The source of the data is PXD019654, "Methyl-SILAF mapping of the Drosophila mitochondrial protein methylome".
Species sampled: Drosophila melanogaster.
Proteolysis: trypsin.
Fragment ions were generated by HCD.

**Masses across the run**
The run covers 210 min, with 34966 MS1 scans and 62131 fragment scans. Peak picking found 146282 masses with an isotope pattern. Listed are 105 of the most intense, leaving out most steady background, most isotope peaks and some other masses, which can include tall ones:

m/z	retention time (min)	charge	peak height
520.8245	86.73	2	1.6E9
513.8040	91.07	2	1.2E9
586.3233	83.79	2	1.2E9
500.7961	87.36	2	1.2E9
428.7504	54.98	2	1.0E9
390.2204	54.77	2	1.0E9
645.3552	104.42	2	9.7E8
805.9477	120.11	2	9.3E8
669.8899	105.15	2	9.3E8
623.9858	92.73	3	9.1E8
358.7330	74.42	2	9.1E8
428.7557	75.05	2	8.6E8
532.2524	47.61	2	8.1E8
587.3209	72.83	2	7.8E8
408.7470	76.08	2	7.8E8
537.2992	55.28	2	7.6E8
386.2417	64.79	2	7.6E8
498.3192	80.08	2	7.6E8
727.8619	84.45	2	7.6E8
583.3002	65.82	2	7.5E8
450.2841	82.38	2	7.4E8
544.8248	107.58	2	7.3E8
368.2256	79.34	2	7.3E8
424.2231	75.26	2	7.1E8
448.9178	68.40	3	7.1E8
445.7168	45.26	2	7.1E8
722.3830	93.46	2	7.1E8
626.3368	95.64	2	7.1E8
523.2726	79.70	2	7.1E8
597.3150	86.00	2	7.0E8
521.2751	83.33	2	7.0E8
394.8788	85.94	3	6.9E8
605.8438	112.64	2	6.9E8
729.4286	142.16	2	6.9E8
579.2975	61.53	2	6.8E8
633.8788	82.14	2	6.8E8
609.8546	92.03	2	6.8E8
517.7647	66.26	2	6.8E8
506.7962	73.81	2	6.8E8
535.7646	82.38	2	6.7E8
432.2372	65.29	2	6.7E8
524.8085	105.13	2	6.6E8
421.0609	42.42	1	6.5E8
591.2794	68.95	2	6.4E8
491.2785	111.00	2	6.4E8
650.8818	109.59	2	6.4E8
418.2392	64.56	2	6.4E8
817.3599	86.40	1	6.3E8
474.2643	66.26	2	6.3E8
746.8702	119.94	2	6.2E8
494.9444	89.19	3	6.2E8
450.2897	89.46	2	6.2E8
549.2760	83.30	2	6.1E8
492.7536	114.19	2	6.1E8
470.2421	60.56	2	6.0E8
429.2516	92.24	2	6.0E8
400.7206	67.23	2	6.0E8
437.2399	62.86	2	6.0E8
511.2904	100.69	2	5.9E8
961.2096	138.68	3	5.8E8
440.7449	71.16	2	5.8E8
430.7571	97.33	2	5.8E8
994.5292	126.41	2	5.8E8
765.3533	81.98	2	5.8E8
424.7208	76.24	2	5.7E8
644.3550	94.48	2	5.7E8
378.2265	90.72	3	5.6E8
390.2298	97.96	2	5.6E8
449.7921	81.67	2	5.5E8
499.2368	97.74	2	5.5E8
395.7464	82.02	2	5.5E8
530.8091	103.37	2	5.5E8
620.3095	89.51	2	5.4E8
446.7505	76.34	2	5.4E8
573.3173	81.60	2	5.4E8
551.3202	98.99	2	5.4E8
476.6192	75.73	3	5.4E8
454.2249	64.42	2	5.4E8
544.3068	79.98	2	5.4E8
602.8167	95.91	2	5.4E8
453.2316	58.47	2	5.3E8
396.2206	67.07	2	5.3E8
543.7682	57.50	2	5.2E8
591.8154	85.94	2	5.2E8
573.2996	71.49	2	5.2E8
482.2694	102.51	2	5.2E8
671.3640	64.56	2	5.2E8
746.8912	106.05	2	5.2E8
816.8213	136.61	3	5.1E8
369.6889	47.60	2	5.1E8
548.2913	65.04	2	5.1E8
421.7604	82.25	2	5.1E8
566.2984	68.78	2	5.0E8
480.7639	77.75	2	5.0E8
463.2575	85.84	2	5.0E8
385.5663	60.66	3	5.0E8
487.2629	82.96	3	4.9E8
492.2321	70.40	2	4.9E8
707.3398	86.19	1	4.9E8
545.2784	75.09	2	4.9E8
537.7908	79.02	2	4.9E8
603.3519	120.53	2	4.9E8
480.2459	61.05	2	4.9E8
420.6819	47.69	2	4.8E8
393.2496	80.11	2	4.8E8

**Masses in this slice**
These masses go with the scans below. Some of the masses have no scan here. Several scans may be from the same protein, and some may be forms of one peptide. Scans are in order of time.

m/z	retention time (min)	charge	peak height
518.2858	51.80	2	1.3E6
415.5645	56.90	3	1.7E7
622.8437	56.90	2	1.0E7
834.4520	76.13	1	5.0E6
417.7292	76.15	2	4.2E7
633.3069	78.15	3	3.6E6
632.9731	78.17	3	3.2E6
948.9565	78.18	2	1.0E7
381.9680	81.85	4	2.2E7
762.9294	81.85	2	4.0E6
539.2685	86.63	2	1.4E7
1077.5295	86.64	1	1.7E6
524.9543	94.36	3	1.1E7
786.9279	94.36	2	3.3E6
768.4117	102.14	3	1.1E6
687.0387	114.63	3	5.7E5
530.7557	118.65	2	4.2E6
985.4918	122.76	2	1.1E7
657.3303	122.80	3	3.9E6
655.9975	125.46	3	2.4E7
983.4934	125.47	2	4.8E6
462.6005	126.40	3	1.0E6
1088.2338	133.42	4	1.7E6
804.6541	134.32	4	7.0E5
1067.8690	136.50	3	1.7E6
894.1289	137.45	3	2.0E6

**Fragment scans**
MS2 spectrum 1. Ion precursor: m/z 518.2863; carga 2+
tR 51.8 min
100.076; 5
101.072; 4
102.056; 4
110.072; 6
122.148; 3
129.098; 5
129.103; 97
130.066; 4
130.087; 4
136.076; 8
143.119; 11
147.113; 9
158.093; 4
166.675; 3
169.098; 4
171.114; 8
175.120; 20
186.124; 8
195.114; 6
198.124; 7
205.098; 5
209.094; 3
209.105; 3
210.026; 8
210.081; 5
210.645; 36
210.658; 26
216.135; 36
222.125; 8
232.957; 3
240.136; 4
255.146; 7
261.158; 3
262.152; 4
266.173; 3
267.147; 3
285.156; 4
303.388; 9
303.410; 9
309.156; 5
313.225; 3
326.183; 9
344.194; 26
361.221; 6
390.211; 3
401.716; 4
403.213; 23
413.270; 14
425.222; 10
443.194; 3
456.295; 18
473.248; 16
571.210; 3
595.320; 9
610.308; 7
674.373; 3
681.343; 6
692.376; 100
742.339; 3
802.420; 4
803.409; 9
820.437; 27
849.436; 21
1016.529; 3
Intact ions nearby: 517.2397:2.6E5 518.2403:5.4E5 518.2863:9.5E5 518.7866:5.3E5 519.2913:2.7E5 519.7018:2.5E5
Call: SKQPSFVSR
P(correct): 99%
Source protein: GEO09602p1 (BcDNA:RH34302, Q9VDL5)
Fragment ions:
immonium Q 101.072
y1-NH3 158.093
y1 175.120
b2-H2O 198.124
b2 216.135
y2 262.152
b3-H2O 326.183
b3 344.194
y3 361.221
y7-H2O 2+ 401.716
y5 595.320
y6 692.376
y7-H2O 802.420
y7-NH3 803.409
y7 820.437

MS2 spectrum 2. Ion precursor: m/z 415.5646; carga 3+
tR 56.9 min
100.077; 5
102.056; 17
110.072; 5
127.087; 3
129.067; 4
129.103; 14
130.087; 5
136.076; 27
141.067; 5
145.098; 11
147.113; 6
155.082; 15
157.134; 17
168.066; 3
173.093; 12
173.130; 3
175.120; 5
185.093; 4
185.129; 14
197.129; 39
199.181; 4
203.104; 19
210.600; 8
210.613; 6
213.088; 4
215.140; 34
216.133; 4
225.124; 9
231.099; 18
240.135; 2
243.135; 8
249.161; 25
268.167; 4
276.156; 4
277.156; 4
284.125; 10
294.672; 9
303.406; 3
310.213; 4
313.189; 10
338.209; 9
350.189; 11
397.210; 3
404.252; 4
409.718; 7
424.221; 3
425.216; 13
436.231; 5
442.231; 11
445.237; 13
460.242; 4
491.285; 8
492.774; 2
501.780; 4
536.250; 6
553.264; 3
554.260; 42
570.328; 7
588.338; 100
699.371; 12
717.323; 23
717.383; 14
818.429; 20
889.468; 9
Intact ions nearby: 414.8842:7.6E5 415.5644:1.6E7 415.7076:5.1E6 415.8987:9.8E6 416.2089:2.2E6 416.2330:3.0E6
Call: ELLATEPSKEK
P(correct): 99%
Source protein: Carboxylic ester hydrolase (alpha-Est7, Q9VIB5)
Fragment ions:
a1 102.056
y1-H2O 129.103
y1-NH3 130.087
internal AT-CO 145.098
y1 147.113
internal AT-H2O 155.082
internal LA-CO 157.134
internal AT 173.093
internal PS 185.093
internal LA 185.129
internal TE-CO 203.104
internal TE-H2O 213.088
a2 215.140
internal SK 216.133
b2-H2O 225.124
internal TE 231.099
b2 243.135
y2 276.156
y5 2+ 294.672
internal PSK 313.189
b3-H2O 338.209
y6-H2O 2+ 350.189
y3 404.252
y7 2+ 409.718
y8-H2O 2+ 436.231
internal EPSK 442.231
y8 2+ 445.237
y4 491.285
y9-H2O 2+ 492.774
y9 2+ 501.780
y5-H2O 570.328
y5 588.338
y6-H2O 699.371
y6 717.383
y7 818.429
y8 889.468

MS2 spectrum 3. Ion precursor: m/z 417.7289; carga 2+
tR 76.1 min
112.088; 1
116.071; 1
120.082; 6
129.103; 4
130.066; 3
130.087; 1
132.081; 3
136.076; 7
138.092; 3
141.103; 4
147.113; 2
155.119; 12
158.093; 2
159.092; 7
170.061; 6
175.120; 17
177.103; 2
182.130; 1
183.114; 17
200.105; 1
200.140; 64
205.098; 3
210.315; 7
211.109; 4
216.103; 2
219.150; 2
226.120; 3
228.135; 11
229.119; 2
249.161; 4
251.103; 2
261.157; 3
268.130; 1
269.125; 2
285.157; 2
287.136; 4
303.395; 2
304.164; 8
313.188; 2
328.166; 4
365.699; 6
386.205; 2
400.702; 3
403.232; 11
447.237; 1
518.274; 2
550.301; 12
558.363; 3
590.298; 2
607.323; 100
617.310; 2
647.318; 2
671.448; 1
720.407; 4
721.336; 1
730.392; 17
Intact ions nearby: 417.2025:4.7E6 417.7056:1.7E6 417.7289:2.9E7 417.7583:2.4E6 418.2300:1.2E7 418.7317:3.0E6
Call: NLGFVER
P(correct): 99%
Source protein: Carboxylic ester hydrolase (alpha-Est7, Q9VIB5)
Fragment ions:
immonium R-NH3 112.088
immonium F 120.082
y1-NH3 158.093
y1 175.120
internal GF-CO 177.103
a2 200.140
internal GF 205.098
b2-NH3 211.109
b2 228.135
internal VE 229.119
b3-NH3 268.130
b3 285.157
y2-NH3 287.136
y2 304.164
y3-NH3 386.205
y3 403.232
y4 550.301
y5-NH3 590.298
y5 607.323
y6 720.407

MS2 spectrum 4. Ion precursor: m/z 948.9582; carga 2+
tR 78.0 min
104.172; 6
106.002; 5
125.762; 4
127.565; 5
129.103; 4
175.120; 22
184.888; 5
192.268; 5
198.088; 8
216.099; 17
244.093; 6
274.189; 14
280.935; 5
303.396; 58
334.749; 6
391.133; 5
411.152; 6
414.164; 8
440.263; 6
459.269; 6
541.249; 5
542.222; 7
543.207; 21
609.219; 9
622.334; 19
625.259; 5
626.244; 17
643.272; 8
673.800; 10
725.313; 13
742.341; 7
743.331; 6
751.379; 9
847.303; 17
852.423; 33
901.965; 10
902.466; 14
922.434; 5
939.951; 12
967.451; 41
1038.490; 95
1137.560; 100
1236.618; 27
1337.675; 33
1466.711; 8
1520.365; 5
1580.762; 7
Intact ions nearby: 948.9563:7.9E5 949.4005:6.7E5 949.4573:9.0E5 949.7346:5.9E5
Call: QSTNETVVADTEYGQVR
P(correct): 99%
Source protein: Carboxylic ester hydrolase (alpha-Est7, Q9VIB5)
Fragment ions:
y1 175.120
b2-H2O 198.088
b2 216.099
internal NE 244.093
y2 274.189
b4-NH3 414.164
y4 459.269
b5-H2O 542.222
b5-NH3 543.207
y5 622.334
b6-H2O 643.272
b7-H2O 742.341
y6 751.379
y7 852.423
precursor-H2O 2+ 939.951
y8 967.451
y9 1038.490
y10 1137.560
y11 1236.618
y12 1337.675
y13 1466.711
y14 1580.762

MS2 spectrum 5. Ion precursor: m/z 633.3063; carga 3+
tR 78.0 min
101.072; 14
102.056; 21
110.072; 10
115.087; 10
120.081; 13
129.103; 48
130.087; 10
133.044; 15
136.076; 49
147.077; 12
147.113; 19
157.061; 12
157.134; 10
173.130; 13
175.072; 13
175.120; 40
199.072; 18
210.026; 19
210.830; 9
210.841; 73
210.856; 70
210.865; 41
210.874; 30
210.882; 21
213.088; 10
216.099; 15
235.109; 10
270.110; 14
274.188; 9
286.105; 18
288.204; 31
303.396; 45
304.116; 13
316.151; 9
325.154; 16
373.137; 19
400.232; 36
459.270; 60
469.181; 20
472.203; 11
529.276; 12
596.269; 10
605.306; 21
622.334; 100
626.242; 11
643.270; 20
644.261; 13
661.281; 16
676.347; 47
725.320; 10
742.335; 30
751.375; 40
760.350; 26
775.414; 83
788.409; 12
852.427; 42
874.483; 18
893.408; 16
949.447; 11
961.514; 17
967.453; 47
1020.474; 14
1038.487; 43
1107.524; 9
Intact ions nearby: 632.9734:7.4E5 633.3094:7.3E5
Call: QSTNETVVADTEYGQVR isolated at M+1
P(correct): 99%
Source protein: Carboxylic ester hydrolase (alpha-Est7, Q9VIB5)
Fragment ions:
a1 101.072
immonium E 102.056
immonium Y 136.076
y1 175.120
b2-NH3 199.072
b2 216.099
y2 274.188
y4 459.270
y5-NH3 605.306
y5 622.334
b6-H2O 643.270
b6 661.281
b7-H2O 742.335
y6 751.375
b7 760.350
y7 852.427
y8-H2O 949.447
y8 967.453
y9-H2O 1020.474
y9 1038.487

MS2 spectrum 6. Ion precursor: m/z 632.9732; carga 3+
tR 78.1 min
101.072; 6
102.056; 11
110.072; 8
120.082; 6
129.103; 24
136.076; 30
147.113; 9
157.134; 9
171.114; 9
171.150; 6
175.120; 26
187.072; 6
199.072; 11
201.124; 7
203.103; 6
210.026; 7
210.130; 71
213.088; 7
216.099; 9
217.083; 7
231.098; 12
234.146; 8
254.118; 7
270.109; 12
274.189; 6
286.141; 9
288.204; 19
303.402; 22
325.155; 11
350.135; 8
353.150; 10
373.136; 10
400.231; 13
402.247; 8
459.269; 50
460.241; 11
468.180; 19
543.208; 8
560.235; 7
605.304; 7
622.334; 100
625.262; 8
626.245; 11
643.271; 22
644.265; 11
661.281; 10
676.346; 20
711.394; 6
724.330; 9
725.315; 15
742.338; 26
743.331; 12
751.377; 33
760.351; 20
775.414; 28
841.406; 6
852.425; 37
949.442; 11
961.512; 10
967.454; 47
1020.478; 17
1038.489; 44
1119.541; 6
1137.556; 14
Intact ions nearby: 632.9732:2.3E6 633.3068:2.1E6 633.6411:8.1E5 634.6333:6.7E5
Same neutral mass as scan 4, at another charge and at about the same time. Shared peaks include scan 4's y2, y4, y5, y6, y7, y8, y9 and y10.
Call: QSTNETVVADTEYGQVR
P(correct): 99%
Source protein: Carboxylic ester hydrolase (alpha-Est7, Q9VIB5)
Fragment ions:
a1 101.072
immonium E 102.056
immonium Y 136.076
internal VA 171.114
y1 175.120
internal AD 187.072
b2-NH3 199.072
internal TV 201.124
internal ET-CO 203.103
internal ET-H2O 213.088
b2 216.099
internal DT 217.083
internal ET 231.098
y2 274.189
internal VAD 286.141
internal EYG 350.135
y3 402.247
y4 459.269
b5-NH3 543.208
b5 560.235
y5-NH3 605.304
y5 622.334
b6-H2O 643.271
b6 661.281
b7-H2O 742.338
y6 751.377
b7 760.351
y15 2+ 841.406
y7 852.425
y8-H2O 949.442
y8 967.454
y9-H2O 1020.478
y9 1038.489
y10-H2O 1119.541
y10 1137.556

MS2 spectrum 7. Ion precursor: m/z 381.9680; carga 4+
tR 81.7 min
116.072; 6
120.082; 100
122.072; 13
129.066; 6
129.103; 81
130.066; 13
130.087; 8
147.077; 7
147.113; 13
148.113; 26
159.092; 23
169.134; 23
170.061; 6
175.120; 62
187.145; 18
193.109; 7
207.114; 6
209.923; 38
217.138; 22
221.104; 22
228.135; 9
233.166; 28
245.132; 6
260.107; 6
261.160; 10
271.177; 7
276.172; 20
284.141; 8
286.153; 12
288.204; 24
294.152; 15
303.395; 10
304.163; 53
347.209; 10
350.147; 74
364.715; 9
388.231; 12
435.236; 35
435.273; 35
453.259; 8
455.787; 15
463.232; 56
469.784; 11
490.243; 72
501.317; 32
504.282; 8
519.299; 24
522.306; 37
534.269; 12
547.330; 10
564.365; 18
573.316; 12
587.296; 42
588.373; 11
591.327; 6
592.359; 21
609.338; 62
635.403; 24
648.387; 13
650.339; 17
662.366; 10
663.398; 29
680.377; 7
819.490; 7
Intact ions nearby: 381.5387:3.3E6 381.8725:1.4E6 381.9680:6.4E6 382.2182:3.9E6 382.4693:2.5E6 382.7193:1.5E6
Call: FKAPQRPIPWER
P(correct): 99%
Source protein: Carboxylic ester hydrolase (alpha-Est7, Q9VIB5)
Fragment ions:
immonium F 120.082
immonium W 159.092
y1 175.120
b2 276.172
y2-H2O 286.153
y4 2+ 294.152
y2 304.163
b3 347.209
b6 2+ 364.715
internal APQR 453.259
b8 2+ 469.784
y3 490.243
y4 587.296
internal PQRPI 592.359

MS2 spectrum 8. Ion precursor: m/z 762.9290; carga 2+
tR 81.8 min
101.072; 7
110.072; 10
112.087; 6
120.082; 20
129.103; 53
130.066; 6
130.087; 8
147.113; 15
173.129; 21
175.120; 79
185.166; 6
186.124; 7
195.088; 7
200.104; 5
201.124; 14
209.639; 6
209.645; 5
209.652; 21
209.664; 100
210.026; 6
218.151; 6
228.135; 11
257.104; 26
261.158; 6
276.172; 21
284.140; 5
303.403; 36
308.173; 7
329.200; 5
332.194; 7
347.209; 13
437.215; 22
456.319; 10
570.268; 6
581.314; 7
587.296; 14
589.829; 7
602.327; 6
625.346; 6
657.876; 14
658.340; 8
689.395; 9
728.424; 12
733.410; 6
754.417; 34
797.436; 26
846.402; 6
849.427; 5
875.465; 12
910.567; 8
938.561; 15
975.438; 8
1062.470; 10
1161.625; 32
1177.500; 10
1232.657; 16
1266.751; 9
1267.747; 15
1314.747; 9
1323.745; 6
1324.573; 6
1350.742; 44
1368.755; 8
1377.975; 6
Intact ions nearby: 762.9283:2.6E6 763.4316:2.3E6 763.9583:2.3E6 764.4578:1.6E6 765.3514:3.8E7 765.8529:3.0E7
The same neutral mass as scan 7, in a different charge state and at about the same time. The peaks in common include scan 7's b2, b3, y1 and y4.
Call: FKAPQRPIPWER
P(correct): 99%
Source protein: Carboxylic ester hydrolase (alpha-Est7, Q9VIB5)
Fragment ions:
immonium Q 101.072
immonium R-NH3 112.087
immonium F 120.082
y1 175.120
b2 276.172
b3-H2O 329.200
b3 347.209
y4-NH3 570.268
y9-NH3 2+ 581.314
y4 587.296
y9 2+ 589.829
y10 2+ 625.346
y11 2+ 689.395
b6 728.424
precursor-NH3 2+ 754.417
y6 797.436
a8 910.567
b8 938.561
y9-NH3 1161.625
y10-NH3 1232.657
b11 1350.742

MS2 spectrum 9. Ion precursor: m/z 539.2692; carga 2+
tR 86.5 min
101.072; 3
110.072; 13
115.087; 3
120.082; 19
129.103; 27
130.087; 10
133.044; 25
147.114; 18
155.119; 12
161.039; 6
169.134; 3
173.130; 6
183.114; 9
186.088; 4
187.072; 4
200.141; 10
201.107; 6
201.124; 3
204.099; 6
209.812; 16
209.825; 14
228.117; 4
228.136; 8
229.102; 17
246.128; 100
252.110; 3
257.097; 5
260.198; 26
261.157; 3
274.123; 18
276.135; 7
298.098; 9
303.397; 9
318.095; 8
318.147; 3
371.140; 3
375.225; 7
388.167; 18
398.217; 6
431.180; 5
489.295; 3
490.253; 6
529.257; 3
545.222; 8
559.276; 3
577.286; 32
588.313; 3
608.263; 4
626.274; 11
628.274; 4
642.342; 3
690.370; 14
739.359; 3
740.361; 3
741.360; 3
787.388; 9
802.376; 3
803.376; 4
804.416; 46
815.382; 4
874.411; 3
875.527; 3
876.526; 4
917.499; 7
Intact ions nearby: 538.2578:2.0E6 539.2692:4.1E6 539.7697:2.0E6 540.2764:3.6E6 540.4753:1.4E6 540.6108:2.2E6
Call: C(cam)LNISDDLK
P(correct): 99%
Source protein: Carboxylic ester hydrolase (alpha-Est7, Q9VIB5)
Fragment ions:
y1-H2O 129.103
y1-NH3 130.087
a1 133.044
y1 147.114
internal IS-CO 173.130
internal IS-H2O 183.114
internal LN-CO 200.141
internal IS 201.124
internal LN 228.136
a2 246.128
y2 260.198
b2 274.123
internal SDD 318.095
b3-NH3 371.140
y3 375.225
b3 388.167
internal ISDD 431.180
y4 490.253
y5-H2O 559.276
y5 577.286
y6 690.370
y7-NH3 787.388
y7 804.416
y8 917.499

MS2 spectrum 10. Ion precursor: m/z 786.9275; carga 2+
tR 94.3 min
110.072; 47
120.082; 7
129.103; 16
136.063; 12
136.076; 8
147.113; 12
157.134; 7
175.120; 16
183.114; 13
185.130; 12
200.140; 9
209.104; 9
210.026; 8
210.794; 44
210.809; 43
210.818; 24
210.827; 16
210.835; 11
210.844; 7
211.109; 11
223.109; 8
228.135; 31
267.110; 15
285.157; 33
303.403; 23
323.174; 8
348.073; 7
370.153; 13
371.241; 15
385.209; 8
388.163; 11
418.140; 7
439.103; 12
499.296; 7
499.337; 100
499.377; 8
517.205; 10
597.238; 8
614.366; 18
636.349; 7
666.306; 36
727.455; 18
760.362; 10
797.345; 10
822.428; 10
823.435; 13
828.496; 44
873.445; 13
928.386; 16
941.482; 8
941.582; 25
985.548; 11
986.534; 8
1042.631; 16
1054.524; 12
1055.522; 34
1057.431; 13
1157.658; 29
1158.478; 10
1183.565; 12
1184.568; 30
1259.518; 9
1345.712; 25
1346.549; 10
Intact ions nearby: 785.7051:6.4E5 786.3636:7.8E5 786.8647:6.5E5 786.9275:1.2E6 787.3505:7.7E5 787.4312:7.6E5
Call: INGMDTLTIDPVRK
P(correct): 99%
Source protein: Carboxylic ester hydrolase (alpha-Est7, Q9VIB5)
Fragment ions:
y1-H2O 129.103
y1 147.113
a2 200.140
b2-NH3 211.109
b2 228.135
b3 285.157
internal NGMD 418.140
y4 499.337
y5 614.366
y6 727.455
y7 828.496
b9-H2O 941.482
y8 941.582
y9 1042.631
y10 1157.658
y12 1345.712
Probably co-isolated: SYHETMWYIQGR/2 at m/z 785.86, with y1 175.120, b3 388.163, b4 517.205, y5 636.349, y6 822.428, y8 1054.524, y9 1183.565

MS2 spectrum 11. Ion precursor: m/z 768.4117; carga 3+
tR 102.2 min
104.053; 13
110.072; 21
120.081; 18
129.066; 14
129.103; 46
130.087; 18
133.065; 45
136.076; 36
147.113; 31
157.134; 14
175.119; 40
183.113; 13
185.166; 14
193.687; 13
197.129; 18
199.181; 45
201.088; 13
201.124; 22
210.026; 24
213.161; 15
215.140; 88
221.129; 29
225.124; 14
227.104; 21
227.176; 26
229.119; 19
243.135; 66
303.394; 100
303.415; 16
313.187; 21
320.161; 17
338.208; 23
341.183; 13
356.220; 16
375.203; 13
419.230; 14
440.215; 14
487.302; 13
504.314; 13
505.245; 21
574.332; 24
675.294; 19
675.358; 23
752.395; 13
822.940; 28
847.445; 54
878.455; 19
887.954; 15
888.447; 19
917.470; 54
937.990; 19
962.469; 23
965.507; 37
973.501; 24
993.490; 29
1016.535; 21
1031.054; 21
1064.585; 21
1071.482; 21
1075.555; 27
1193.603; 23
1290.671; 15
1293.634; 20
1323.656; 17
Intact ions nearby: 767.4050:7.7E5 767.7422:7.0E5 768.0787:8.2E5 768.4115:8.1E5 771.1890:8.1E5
Call: ELLATEPSKEKLDSWSAQIR isolated at M+2
P(correct): 99%
Source protein: Carboxylic ester hydrolase (alpha-Est7, Q9VIB5)
Fragment ions:
y1 175.119
a2 215.140
b2-H2O 225.124
b2 243.135
internal PSK 313.187
b3-H2O 338.208
b3 356.220
y4 487.302
y5 574.332
y14 2+ 822.940
y7 847.445
y15-H2O 2+ 878.455
y16 2+ 937.990
y8 962.469
y17 2+ 973.501
y9 1075.555

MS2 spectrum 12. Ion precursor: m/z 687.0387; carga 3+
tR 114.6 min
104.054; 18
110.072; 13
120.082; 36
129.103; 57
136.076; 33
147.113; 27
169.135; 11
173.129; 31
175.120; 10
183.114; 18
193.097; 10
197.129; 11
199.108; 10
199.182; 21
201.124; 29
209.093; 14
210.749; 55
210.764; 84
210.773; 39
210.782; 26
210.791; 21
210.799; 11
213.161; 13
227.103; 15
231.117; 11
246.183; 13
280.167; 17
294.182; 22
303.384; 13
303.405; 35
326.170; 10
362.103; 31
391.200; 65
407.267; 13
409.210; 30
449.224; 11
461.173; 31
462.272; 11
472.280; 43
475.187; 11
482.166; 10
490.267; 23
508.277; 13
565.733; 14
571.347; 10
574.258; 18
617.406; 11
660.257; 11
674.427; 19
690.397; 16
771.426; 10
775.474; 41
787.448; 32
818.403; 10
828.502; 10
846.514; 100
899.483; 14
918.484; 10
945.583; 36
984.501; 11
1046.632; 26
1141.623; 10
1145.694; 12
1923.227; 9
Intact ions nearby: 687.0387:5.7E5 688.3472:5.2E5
Call: KLVTEAEQIEMPPVTFAR
P(correct): 90%
Source protein: GEO09602p1 (BcDNA:RH34302, Q9VDL5)
Fragment ions:
immonium M 104.054
immonium F 120.082
y1 175.120
b5 571.347
y6 690.397
b7 771.426
y7 787.448
b8 899.483
y8 918.484
b10 1141.623

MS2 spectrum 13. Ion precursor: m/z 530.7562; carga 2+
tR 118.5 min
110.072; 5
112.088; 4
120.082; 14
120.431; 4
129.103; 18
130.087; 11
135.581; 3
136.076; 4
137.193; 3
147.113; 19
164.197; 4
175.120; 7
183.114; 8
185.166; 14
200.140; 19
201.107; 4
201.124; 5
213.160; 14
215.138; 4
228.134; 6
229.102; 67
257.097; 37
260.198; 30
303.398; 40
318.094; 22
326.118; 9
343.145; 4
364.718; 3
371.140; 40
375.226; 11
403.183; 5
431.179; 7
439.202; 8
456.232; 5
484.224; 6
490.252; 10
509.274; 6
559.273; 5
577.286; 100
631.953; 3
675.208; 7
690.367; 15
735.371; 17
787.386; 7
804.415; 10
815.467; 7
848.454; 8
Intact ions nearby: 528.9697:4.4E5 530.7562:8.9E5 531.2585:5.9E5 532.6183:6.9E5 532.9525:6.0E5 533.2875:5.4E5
Compared with scan 9, the neutral mass is about 17.03 Da lighter. The peaks in common include that scan's y1, y2, y3, y4, y5, y6 and y7. Moved by the same mass: that scan's b2 to 257.097, b3 to 371.140.
Call: C(pyrocam)LNISDDLK
P(correct): 75%
Source protein: Carboxylic ester hydrolase (alpha-Est7, Q9VIB5), if the peptide is right
Fragment ions:
y1-H2O 129.103
y1-NH3 130.087
y1 147.113
internal IS-H2O 183.114
internal LN-CO 200.140
internal IS 201.124
internal LN 228.134
a2 229.102
b2 257.097
y2 260.198
internal SDD 318.094
a3 343.145
b3 371.140
y3 375.226
internal ISDD 431.179
a4 456.232
b4 484.224
y4 490.252
y5-H2O 559.273
y5 577.286
y6 690.367
y7-NH3 787.386
y7 804.415

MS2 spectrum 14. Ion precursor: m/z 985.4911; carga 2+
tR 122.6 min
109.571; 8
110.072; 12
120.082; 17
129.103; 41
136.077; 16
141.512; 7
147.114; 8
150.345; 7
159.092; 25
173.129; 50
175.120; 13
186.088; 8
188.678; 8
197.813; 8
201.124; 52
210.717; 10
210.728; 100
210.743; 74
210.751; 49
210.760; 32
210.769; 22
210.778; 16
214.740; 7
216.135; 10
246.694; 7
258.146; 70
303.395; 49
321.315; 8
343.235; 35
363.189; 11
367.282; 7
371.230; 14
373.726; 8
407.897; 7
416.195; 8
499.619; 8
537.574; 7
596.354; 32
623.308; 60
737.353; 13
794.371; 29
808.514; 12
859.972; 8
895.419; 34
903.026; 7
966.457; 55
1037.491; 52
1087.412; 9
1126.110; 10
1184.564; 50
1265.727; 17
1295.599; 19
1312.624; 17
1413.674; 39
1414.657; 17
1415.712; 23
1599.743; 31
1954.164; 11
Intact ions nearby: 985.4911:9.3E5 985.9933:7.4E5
Call: TVGIWTQFAATGNPYSEK
P(correct): 99%
Source protein: Carboxylic ester hydrolase (alpha-Est7, Q9VIB5)
Fragment ions:
immonium F 120.082
y1-H2O 129.103
immonium Y 136.077
y1 147.114
immonium W 159.092
a2 173.129
b2 201.124
b3 258.146
a4 343.235
y3 363.189
b4 371.230
internal WTQ 416.195
y5 623.308
y6 737.353
y7 794.371
y8 895.419
y9 966.457
y10 1037.491
y11 1184.564
y12-NH3 1295.599
y12 1312.624
y13 1413.674
y14 1599.743

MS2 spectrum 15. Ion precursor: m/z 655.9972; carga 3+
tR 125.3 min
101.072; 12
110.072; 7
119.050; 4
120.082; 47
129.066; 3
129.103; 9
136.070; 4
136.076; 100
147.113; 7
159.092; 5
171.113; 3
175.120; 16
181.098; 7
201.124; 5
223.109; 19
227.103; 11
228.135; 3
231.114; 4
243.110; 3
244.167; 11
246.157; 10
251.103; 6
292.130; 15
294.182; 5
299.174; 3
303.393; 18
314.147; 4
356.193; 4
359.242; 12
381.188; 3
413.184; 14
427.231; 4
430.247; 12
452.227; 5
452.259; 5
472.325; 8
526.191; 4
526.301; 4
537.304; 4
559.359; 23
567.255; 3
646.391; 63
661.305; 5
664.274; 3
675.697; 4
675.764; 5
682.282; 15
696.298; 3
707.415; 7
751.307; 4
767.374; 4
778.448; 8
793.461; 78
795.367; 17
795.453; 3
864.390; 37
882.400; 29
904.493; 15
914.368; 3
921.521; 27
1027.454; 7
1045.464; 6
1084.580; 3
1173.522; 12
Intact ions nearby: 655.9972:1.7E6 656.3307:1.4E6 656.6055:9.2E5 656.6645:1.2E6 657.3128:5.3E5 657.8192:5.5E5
Call: GVSHADDLSYQFSSLLAR
P(correct): 99%
Source protein: Carboxylic ester hydrolase (alpha-Est7, Q9VIB5)
Fragment ions:
immonium Q 101.072
immonium H 110.072
immonium F 120.082
a2 129.103
immonium Y 136.076
y1 175.120
internal LS 201.124
internal SY-CO 223.109
y2 246.157
internal SY 251.103
internal YQ 292.130
y3 359.242
b4 381.188
b5 452.227
y8-H2O 2+ 452.259
y4 472.325
y5 559.359
b6 567.255
y6 646.391
b7-H2O 664.274
b7 682.282
a8 767.374
y7 793.461
b8 795.367
b9-H2O 864.390
b9 882.400
y8-NH3 904.493
y8 921.521
b10-H2O 1027.454
b10 1045.464
y9 1084.580
b11 1173.522

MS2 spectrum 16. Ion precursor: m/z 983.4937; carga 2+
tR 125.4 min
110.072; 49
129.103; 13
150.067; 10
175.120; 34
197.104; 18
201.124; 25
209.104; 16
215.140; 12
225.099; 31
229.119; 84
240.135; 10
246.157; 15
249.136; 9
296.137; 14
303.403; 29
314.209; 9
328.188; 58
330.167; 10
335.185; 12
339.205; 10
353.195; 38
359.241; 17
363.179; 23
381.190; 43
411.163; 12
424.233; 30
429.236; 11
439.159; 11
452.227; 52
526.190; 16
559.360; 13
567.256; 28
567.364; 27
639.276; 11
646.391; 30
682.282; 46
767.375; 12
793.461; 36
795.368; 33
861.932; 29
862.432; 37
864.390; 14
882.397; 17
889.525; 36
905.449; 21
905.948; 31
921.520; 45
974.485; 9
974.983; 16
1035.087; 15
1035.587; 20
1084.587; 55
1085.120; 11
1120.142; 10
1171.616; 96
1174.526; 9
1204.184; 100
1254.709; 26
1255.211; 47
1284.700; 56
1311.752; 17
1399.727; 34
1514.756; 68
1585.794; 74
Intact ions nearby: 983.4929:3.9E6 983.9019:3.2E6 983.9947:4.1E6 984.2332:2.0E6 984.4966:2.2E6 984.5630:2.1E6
Same neutral mass as scan 15, at another charge and at about the same time. Shared peaks include scan 15's y1, y2, y3, y5, y6, y7, y8 and y9.
Call: GVSHADDLSYQFSSLLAR
P(correct): 99%
Source protein: Carboxylic ester hydrolase (alpha-Est7, Q9VIB5)
Fragment ions:
immonium H 110.072
a2 129.103
y1 175.120
internal SH-CO 197.104
internal LS 201.124
internal HA 209.104
internal SH 225.099
internal DL 229.119
y2 246.157
internal SHA 296.137
internal SLL 314.209
a4 353.195
y3 359.241
b4-H2O 363.179
b4 381.190
internal SHAD 411.163
a5 424.233
internal HADD 439.159
b5 452.227
y5 559.360
b6 567.256
y6 646.391
b7 682.282
a8 767.375
y7 793.461
b8 795.368
y15 2+ 861.932
y15 2+ isotope 862.432
b9-H2O 864.390
b9 882.397
y16 2+ 905.449
y16 2+ isotope 905.948
y8 921.520
precursor-H2O 2+ 974.485
precursor-NH3 2+ 974.983
y9 1084.587
y10 1171.616
y11 1284.700
y12 1399.727
y13 1514.756
y14 1585.794

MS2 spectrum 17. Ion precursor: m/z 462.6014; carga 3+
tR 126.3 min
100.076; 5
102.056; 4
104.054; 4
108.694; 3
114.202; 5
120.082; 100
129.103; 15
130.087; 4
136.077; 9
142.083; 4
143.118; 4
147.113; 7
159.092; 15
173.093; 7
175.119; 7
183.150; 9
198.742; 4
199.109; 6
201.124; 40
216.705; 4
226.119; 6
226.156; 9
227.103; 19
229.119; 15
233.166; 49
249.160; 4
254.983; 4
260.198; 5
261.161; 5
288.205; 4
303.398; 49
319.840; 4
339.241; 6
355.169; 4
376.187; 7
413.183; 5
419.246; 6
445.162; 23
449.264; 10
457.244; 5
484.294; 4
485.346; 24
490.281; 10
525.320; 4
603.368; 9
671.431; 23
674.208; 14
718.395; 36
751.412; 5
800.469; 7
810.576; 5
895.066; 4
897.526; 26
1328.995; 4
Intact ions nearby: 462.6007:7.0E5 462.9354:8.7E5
Call: FIDLPEWPKLK
P(correct): 99%
Source protein: Carboxylic ester hydrolase (alpha-Est7, Q9VIB5)
Fragment ions:
immonium E 102.056
immonium F 120.082
y1-H2O 129.103
y1-NH3 130.087
y1 147.113
immonium W 159.092
internal PE-CO 199.109
internal ID-CO 201.124
internal PK 226.156
internal PE 227.103
internal ID 229.119
a2 233.166
y2 260.198
b2 261.161
internal PKL 339.241
b3 376.187
internal PEW 413.183
y7 2+ 449.264
y4 485.346
internal WPKL 525.320
y5 671.431
internal PEWPKL 751.412
y6 800.469
y7 897.526

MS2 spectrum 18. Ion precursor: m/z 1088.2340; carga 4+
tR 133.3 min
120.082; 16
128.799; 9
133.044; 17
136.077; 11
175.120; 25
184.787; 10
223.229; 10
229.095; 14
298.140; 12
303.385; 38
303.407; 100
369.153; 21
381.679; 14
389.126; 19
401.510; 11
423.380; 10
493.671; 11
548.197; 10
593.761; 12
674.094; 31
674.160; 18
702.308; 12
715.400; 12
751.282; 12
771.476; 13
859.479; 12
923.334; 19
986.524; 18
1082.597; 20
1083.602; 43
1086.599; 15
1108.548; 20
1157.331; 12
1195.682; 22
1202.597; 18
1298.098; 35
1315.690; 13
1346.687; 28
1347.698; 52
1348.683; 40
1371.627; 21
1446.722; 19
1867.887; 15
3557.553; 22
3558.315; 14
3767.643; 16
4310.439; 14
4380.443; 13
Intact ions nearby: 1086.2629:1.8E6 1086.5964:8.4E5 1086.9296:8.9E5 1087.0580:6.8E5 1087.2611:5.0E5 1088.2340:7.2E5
Call: NNC(cam)ASFGGDPNC(cam)ITVFGESAGGASTHYMMLTDQTQGLFHR isolated at M+1
P(correct): 85%
Not ruled out: NNC(cam)ASFGGDPN(deam)C(cam)ITVFGESAGGASTHYMMLTDQTQGLFHR (confidence 5%)
Either deamidation, or the instrument picked a heavier isotope.
Source protein: Carboxylic ester hydrolase (alpha-Est7, Q9VIB5)
Fragment ions, assuming the first:
immonium F 120.082
immonium C(cam) 133.044
immonium Y 136.077
y1 175.120
b2 229.095
b3 389.126
b7 751.282
b9 923.334
y8 986.524
y10 1202.597
y24 2+ 1298.098
y11 1315.690
y25 2+ 1371.627
y12 1446.722

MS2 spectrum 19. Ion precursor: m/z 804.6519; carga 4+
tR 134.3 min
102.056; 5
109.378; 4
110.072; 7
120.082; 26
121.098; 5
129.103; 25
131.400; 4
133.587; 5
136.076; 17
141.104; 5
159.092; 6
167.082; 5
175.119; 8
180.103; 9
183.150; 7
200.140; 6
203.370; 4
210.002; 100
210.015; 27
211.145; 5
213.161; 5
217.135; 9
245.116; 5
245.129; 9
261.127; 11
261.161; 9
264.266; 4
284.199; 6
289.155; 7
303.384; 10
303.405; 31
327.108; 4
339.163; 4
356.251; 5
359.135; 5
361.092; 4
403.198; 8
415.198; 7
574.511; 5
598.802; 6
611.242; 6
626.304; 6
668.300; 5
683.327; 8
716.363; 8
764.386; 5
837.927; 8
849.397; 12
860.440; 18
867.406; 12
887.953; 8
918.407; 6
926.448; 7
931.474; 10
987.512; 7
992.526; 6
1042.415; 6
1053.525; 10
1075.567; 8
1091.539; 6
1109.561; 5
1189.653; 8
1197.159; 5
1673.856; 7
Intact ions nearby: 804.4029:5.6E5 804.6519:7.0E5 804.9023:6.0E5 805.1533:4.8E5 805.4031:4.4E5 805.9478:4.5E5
Call: IM(ox)FAFGPSLEPFSTPEC(cam)VISKPPKEMMK isolated at M+1
P(correct): 90%
Source protein: Carboxylic ester hydrolase (alpha-Est7, Q9VIB5)
Fragment ions:
immonium E 102.056
immonium F 120.082
y1-H2O 129.103
b2 261.127
b5 626.304
b6 683.327
b8-H2O 849.397
y7 860.440
b8 867.406
y15 2+ 887.953
y16 2+ 931.474
y18 2+ 1053.525
y9 1075.567
b10-H2O 1091.539
y14 1673.856

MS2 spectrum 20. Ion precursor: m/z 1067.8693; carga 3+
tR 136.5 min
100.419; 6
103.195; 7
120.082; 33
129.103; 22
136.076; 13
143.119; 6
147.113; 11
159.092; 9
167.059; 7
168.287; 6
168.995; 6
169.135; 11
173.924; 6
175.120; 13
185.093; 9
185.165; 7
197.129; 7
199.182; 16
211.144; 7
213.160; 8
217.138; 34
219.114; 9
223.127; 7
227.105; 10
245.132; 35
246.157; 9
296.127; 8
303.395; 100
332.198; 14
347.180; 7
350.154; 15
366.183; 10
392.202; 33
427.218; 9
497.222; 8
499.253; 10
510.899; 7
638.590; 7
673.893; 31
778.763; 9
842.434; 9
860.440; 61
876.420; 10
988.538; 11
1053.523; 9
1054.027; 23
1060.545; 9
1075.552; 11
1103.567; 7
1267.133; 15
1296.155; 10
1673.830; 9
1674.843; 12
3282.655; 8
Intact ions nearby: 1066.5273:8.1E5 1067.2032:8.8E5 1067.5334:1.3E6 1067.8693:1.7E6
Call: IMFAFGPSLEPFSTPEC(cam)VISKPPKEMMK isolated at M+3
P(correct): 90%
Source protein: Carboxylic ester hydrolase (alpha-Est7, Q9VIB5)
Fragment ions:
immonium F 120.082
y1-H2O 129.103
y1 147.113
a2 217.138
b2 245.132
internal MFA 350.154
internal FAF 366.183
b3 392.202
internal PSLE 427.218
internal MFAF 497.222
y7-H2O 842.434
y7 860.440
y8 988.538
y18 2+ 1053.523
y18 2+ isotope 1054.027
b23 2+ 1267.133
y14 1673.830
y14 isotope 1674.843

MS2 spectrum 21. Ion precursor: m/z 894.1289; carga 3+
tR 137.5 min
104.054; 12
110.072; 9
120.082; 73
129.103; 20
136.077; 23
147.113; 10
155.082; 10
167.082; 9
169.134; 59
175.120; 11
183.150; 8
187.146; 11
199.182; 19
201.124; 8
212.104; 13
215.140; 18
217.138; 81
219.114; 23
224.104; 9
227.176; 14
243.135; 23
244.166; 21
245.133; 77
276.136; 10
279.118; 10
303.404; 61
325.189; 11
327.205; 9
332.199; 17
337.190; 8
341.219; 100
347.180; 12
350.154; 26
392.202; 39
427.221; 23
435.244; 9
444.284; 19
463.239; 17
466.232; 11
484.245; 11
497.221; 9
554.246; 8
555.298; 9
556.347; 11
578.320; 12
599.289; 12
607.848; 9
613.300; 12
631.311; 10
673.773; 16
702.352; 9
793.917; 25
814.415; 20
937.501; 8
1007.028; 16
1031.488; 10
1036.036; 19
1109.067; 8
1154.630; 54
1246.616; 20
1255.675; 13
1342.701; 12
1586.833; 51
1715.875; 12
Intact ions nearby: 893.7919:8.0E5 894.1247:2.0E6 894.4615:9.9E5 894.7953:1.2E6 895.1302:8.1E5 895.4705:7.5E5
Call: IMFAFGPSLEPFSTPEC(cam)VISKPPK isolated at M+1
P(correct): 99%
Source protein: Carboxylic ester hydrolase (alpha-Est7, Q9VIB5)
Fragment ions:
immonium M 104.054
immonium F 120.082
y1-H2O 129.103
y1 147.113
internal GP 155.082
internal SL 201.124
internal LE-CO 215.140
a2 217.138
internal FA 219.114
internal LE 243.135
y2 244.166
b2 245.133
internal AFG 276.136
internal MF 279.118
y3 341.219
internal MFA 350.154
b3 392.202
internal PSLE 427.221
a4 435.244
b4 463.239
internal MFAF 497.221
y5 556.347
internal PEC(cam)VI 599.289
y14 2+ 793.917
y18 2+ 1007.028
y20 2+ 1109.067
y10 1154.630
y11 1255.675
y12 1342.701
y14 1586.833
y15 1715.875

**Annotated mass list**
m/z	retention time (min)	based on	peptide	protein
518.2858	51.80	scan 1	SKQPSFVSR	GEO09602p1 (Q9VDL5)
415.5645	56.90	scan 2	ELLATEPSKEK	alpha-Est7
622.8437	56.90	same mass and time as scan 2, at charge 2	ELLATEPSKEK	alpha-Est7
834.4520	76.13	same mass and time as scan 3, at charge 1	NLGFVER	alpha-Est7
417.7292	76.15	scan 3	NLGFVER	alpha-Est7
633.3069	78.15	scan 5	QSTNETVVADTEYGQVR isolated at M+1	alpha-Est7
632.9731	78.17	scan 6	QSTNETVVADTEYGQVR	alpha-Est7
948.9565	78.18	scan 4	QSTNETVVADTEYGQVR	alpha-Est7
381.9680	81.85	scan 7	FKAPQRPIPWER	alpha-Est7
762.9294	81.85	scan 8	FKAPQRPIPWER	alpha-Est7
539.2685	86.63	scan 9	C(cam)LNISDDLK	alpha-Est7
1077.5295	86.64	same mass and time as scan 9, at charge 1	C(cam)LNISDDLK	alpha-Est7
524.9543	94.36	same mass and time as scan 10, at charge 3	INGMDTLTIDPVRK	alpha-Est7
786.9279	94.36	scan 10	INGMDTLTIDPVRK	alpha-Est7
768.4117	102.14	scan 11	ELLATEPSKEKLDSWSAQIR isolated at M+2	alpha-Est7
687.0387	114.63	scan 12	KLVTEAEQIEMPPVTFAR	GEO09602p1 (Q9VDL5)
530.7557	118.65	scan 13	C(pyrocam)LNISDDLK (uncertain)	alpha-Est7, if the peptide is right
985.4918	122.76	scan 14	TVGIWTQFAATGNPYSEK	alpha-Est7
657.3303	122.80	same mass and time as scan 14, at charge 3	TVGIWTQFAATGNPYSEK	alpha-Est7
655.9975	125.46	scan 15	GVSHADDLSYQFSSLLAR	alpha-Est7
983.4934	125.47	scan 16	GVSHADDLSYQFSSLLAR	alpha-Est7
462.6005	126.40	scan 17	FIDLPEWPKLK	alpha-Est7
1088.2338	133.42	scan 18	NNC(cam)ASFGGDPNC(cam)ITVFGESAGGASTHYMMLTDQTQGLFHR isolated at M+1	alpha-Est7
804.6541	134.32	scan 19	IM(ox)FAFGPSLEPFSTPEC(cam)VISKPPKEMMK isolated at M+1	alpha-Est7
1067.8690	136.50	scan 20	IMFAFGPSLEPFSTPEC(cam)VISKPPKEMMK isolated at M+3	alpha-Est7
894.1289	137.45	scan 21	IMFAFGPSLEPFSTPEC(cam)VISKPPK isolated at M+1	alpha-Est7

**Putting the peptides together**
- Scans 1 and 12: 2 peptides of GEO09602p1 (BcDNA:RH34302, Q9VDL5). These scans cover residues 2-10 and 36-53 of its 67 residues.
- Scans 2, 3, 4, 5, 6, 7, 8, 9, 10, 11, 14, 15, 16, 17, 18, 19, 20 and 21: 13 peptides of Carboxylic ester hydrolase (alpha-Est7, Q9VIB5). These scans cover residues 4-10, 27-43, 73-84, 200-239, 308-335, 380-399, 469-486, 501-532 and 539-558 of its 572 residues. Scan 13 may belong here too.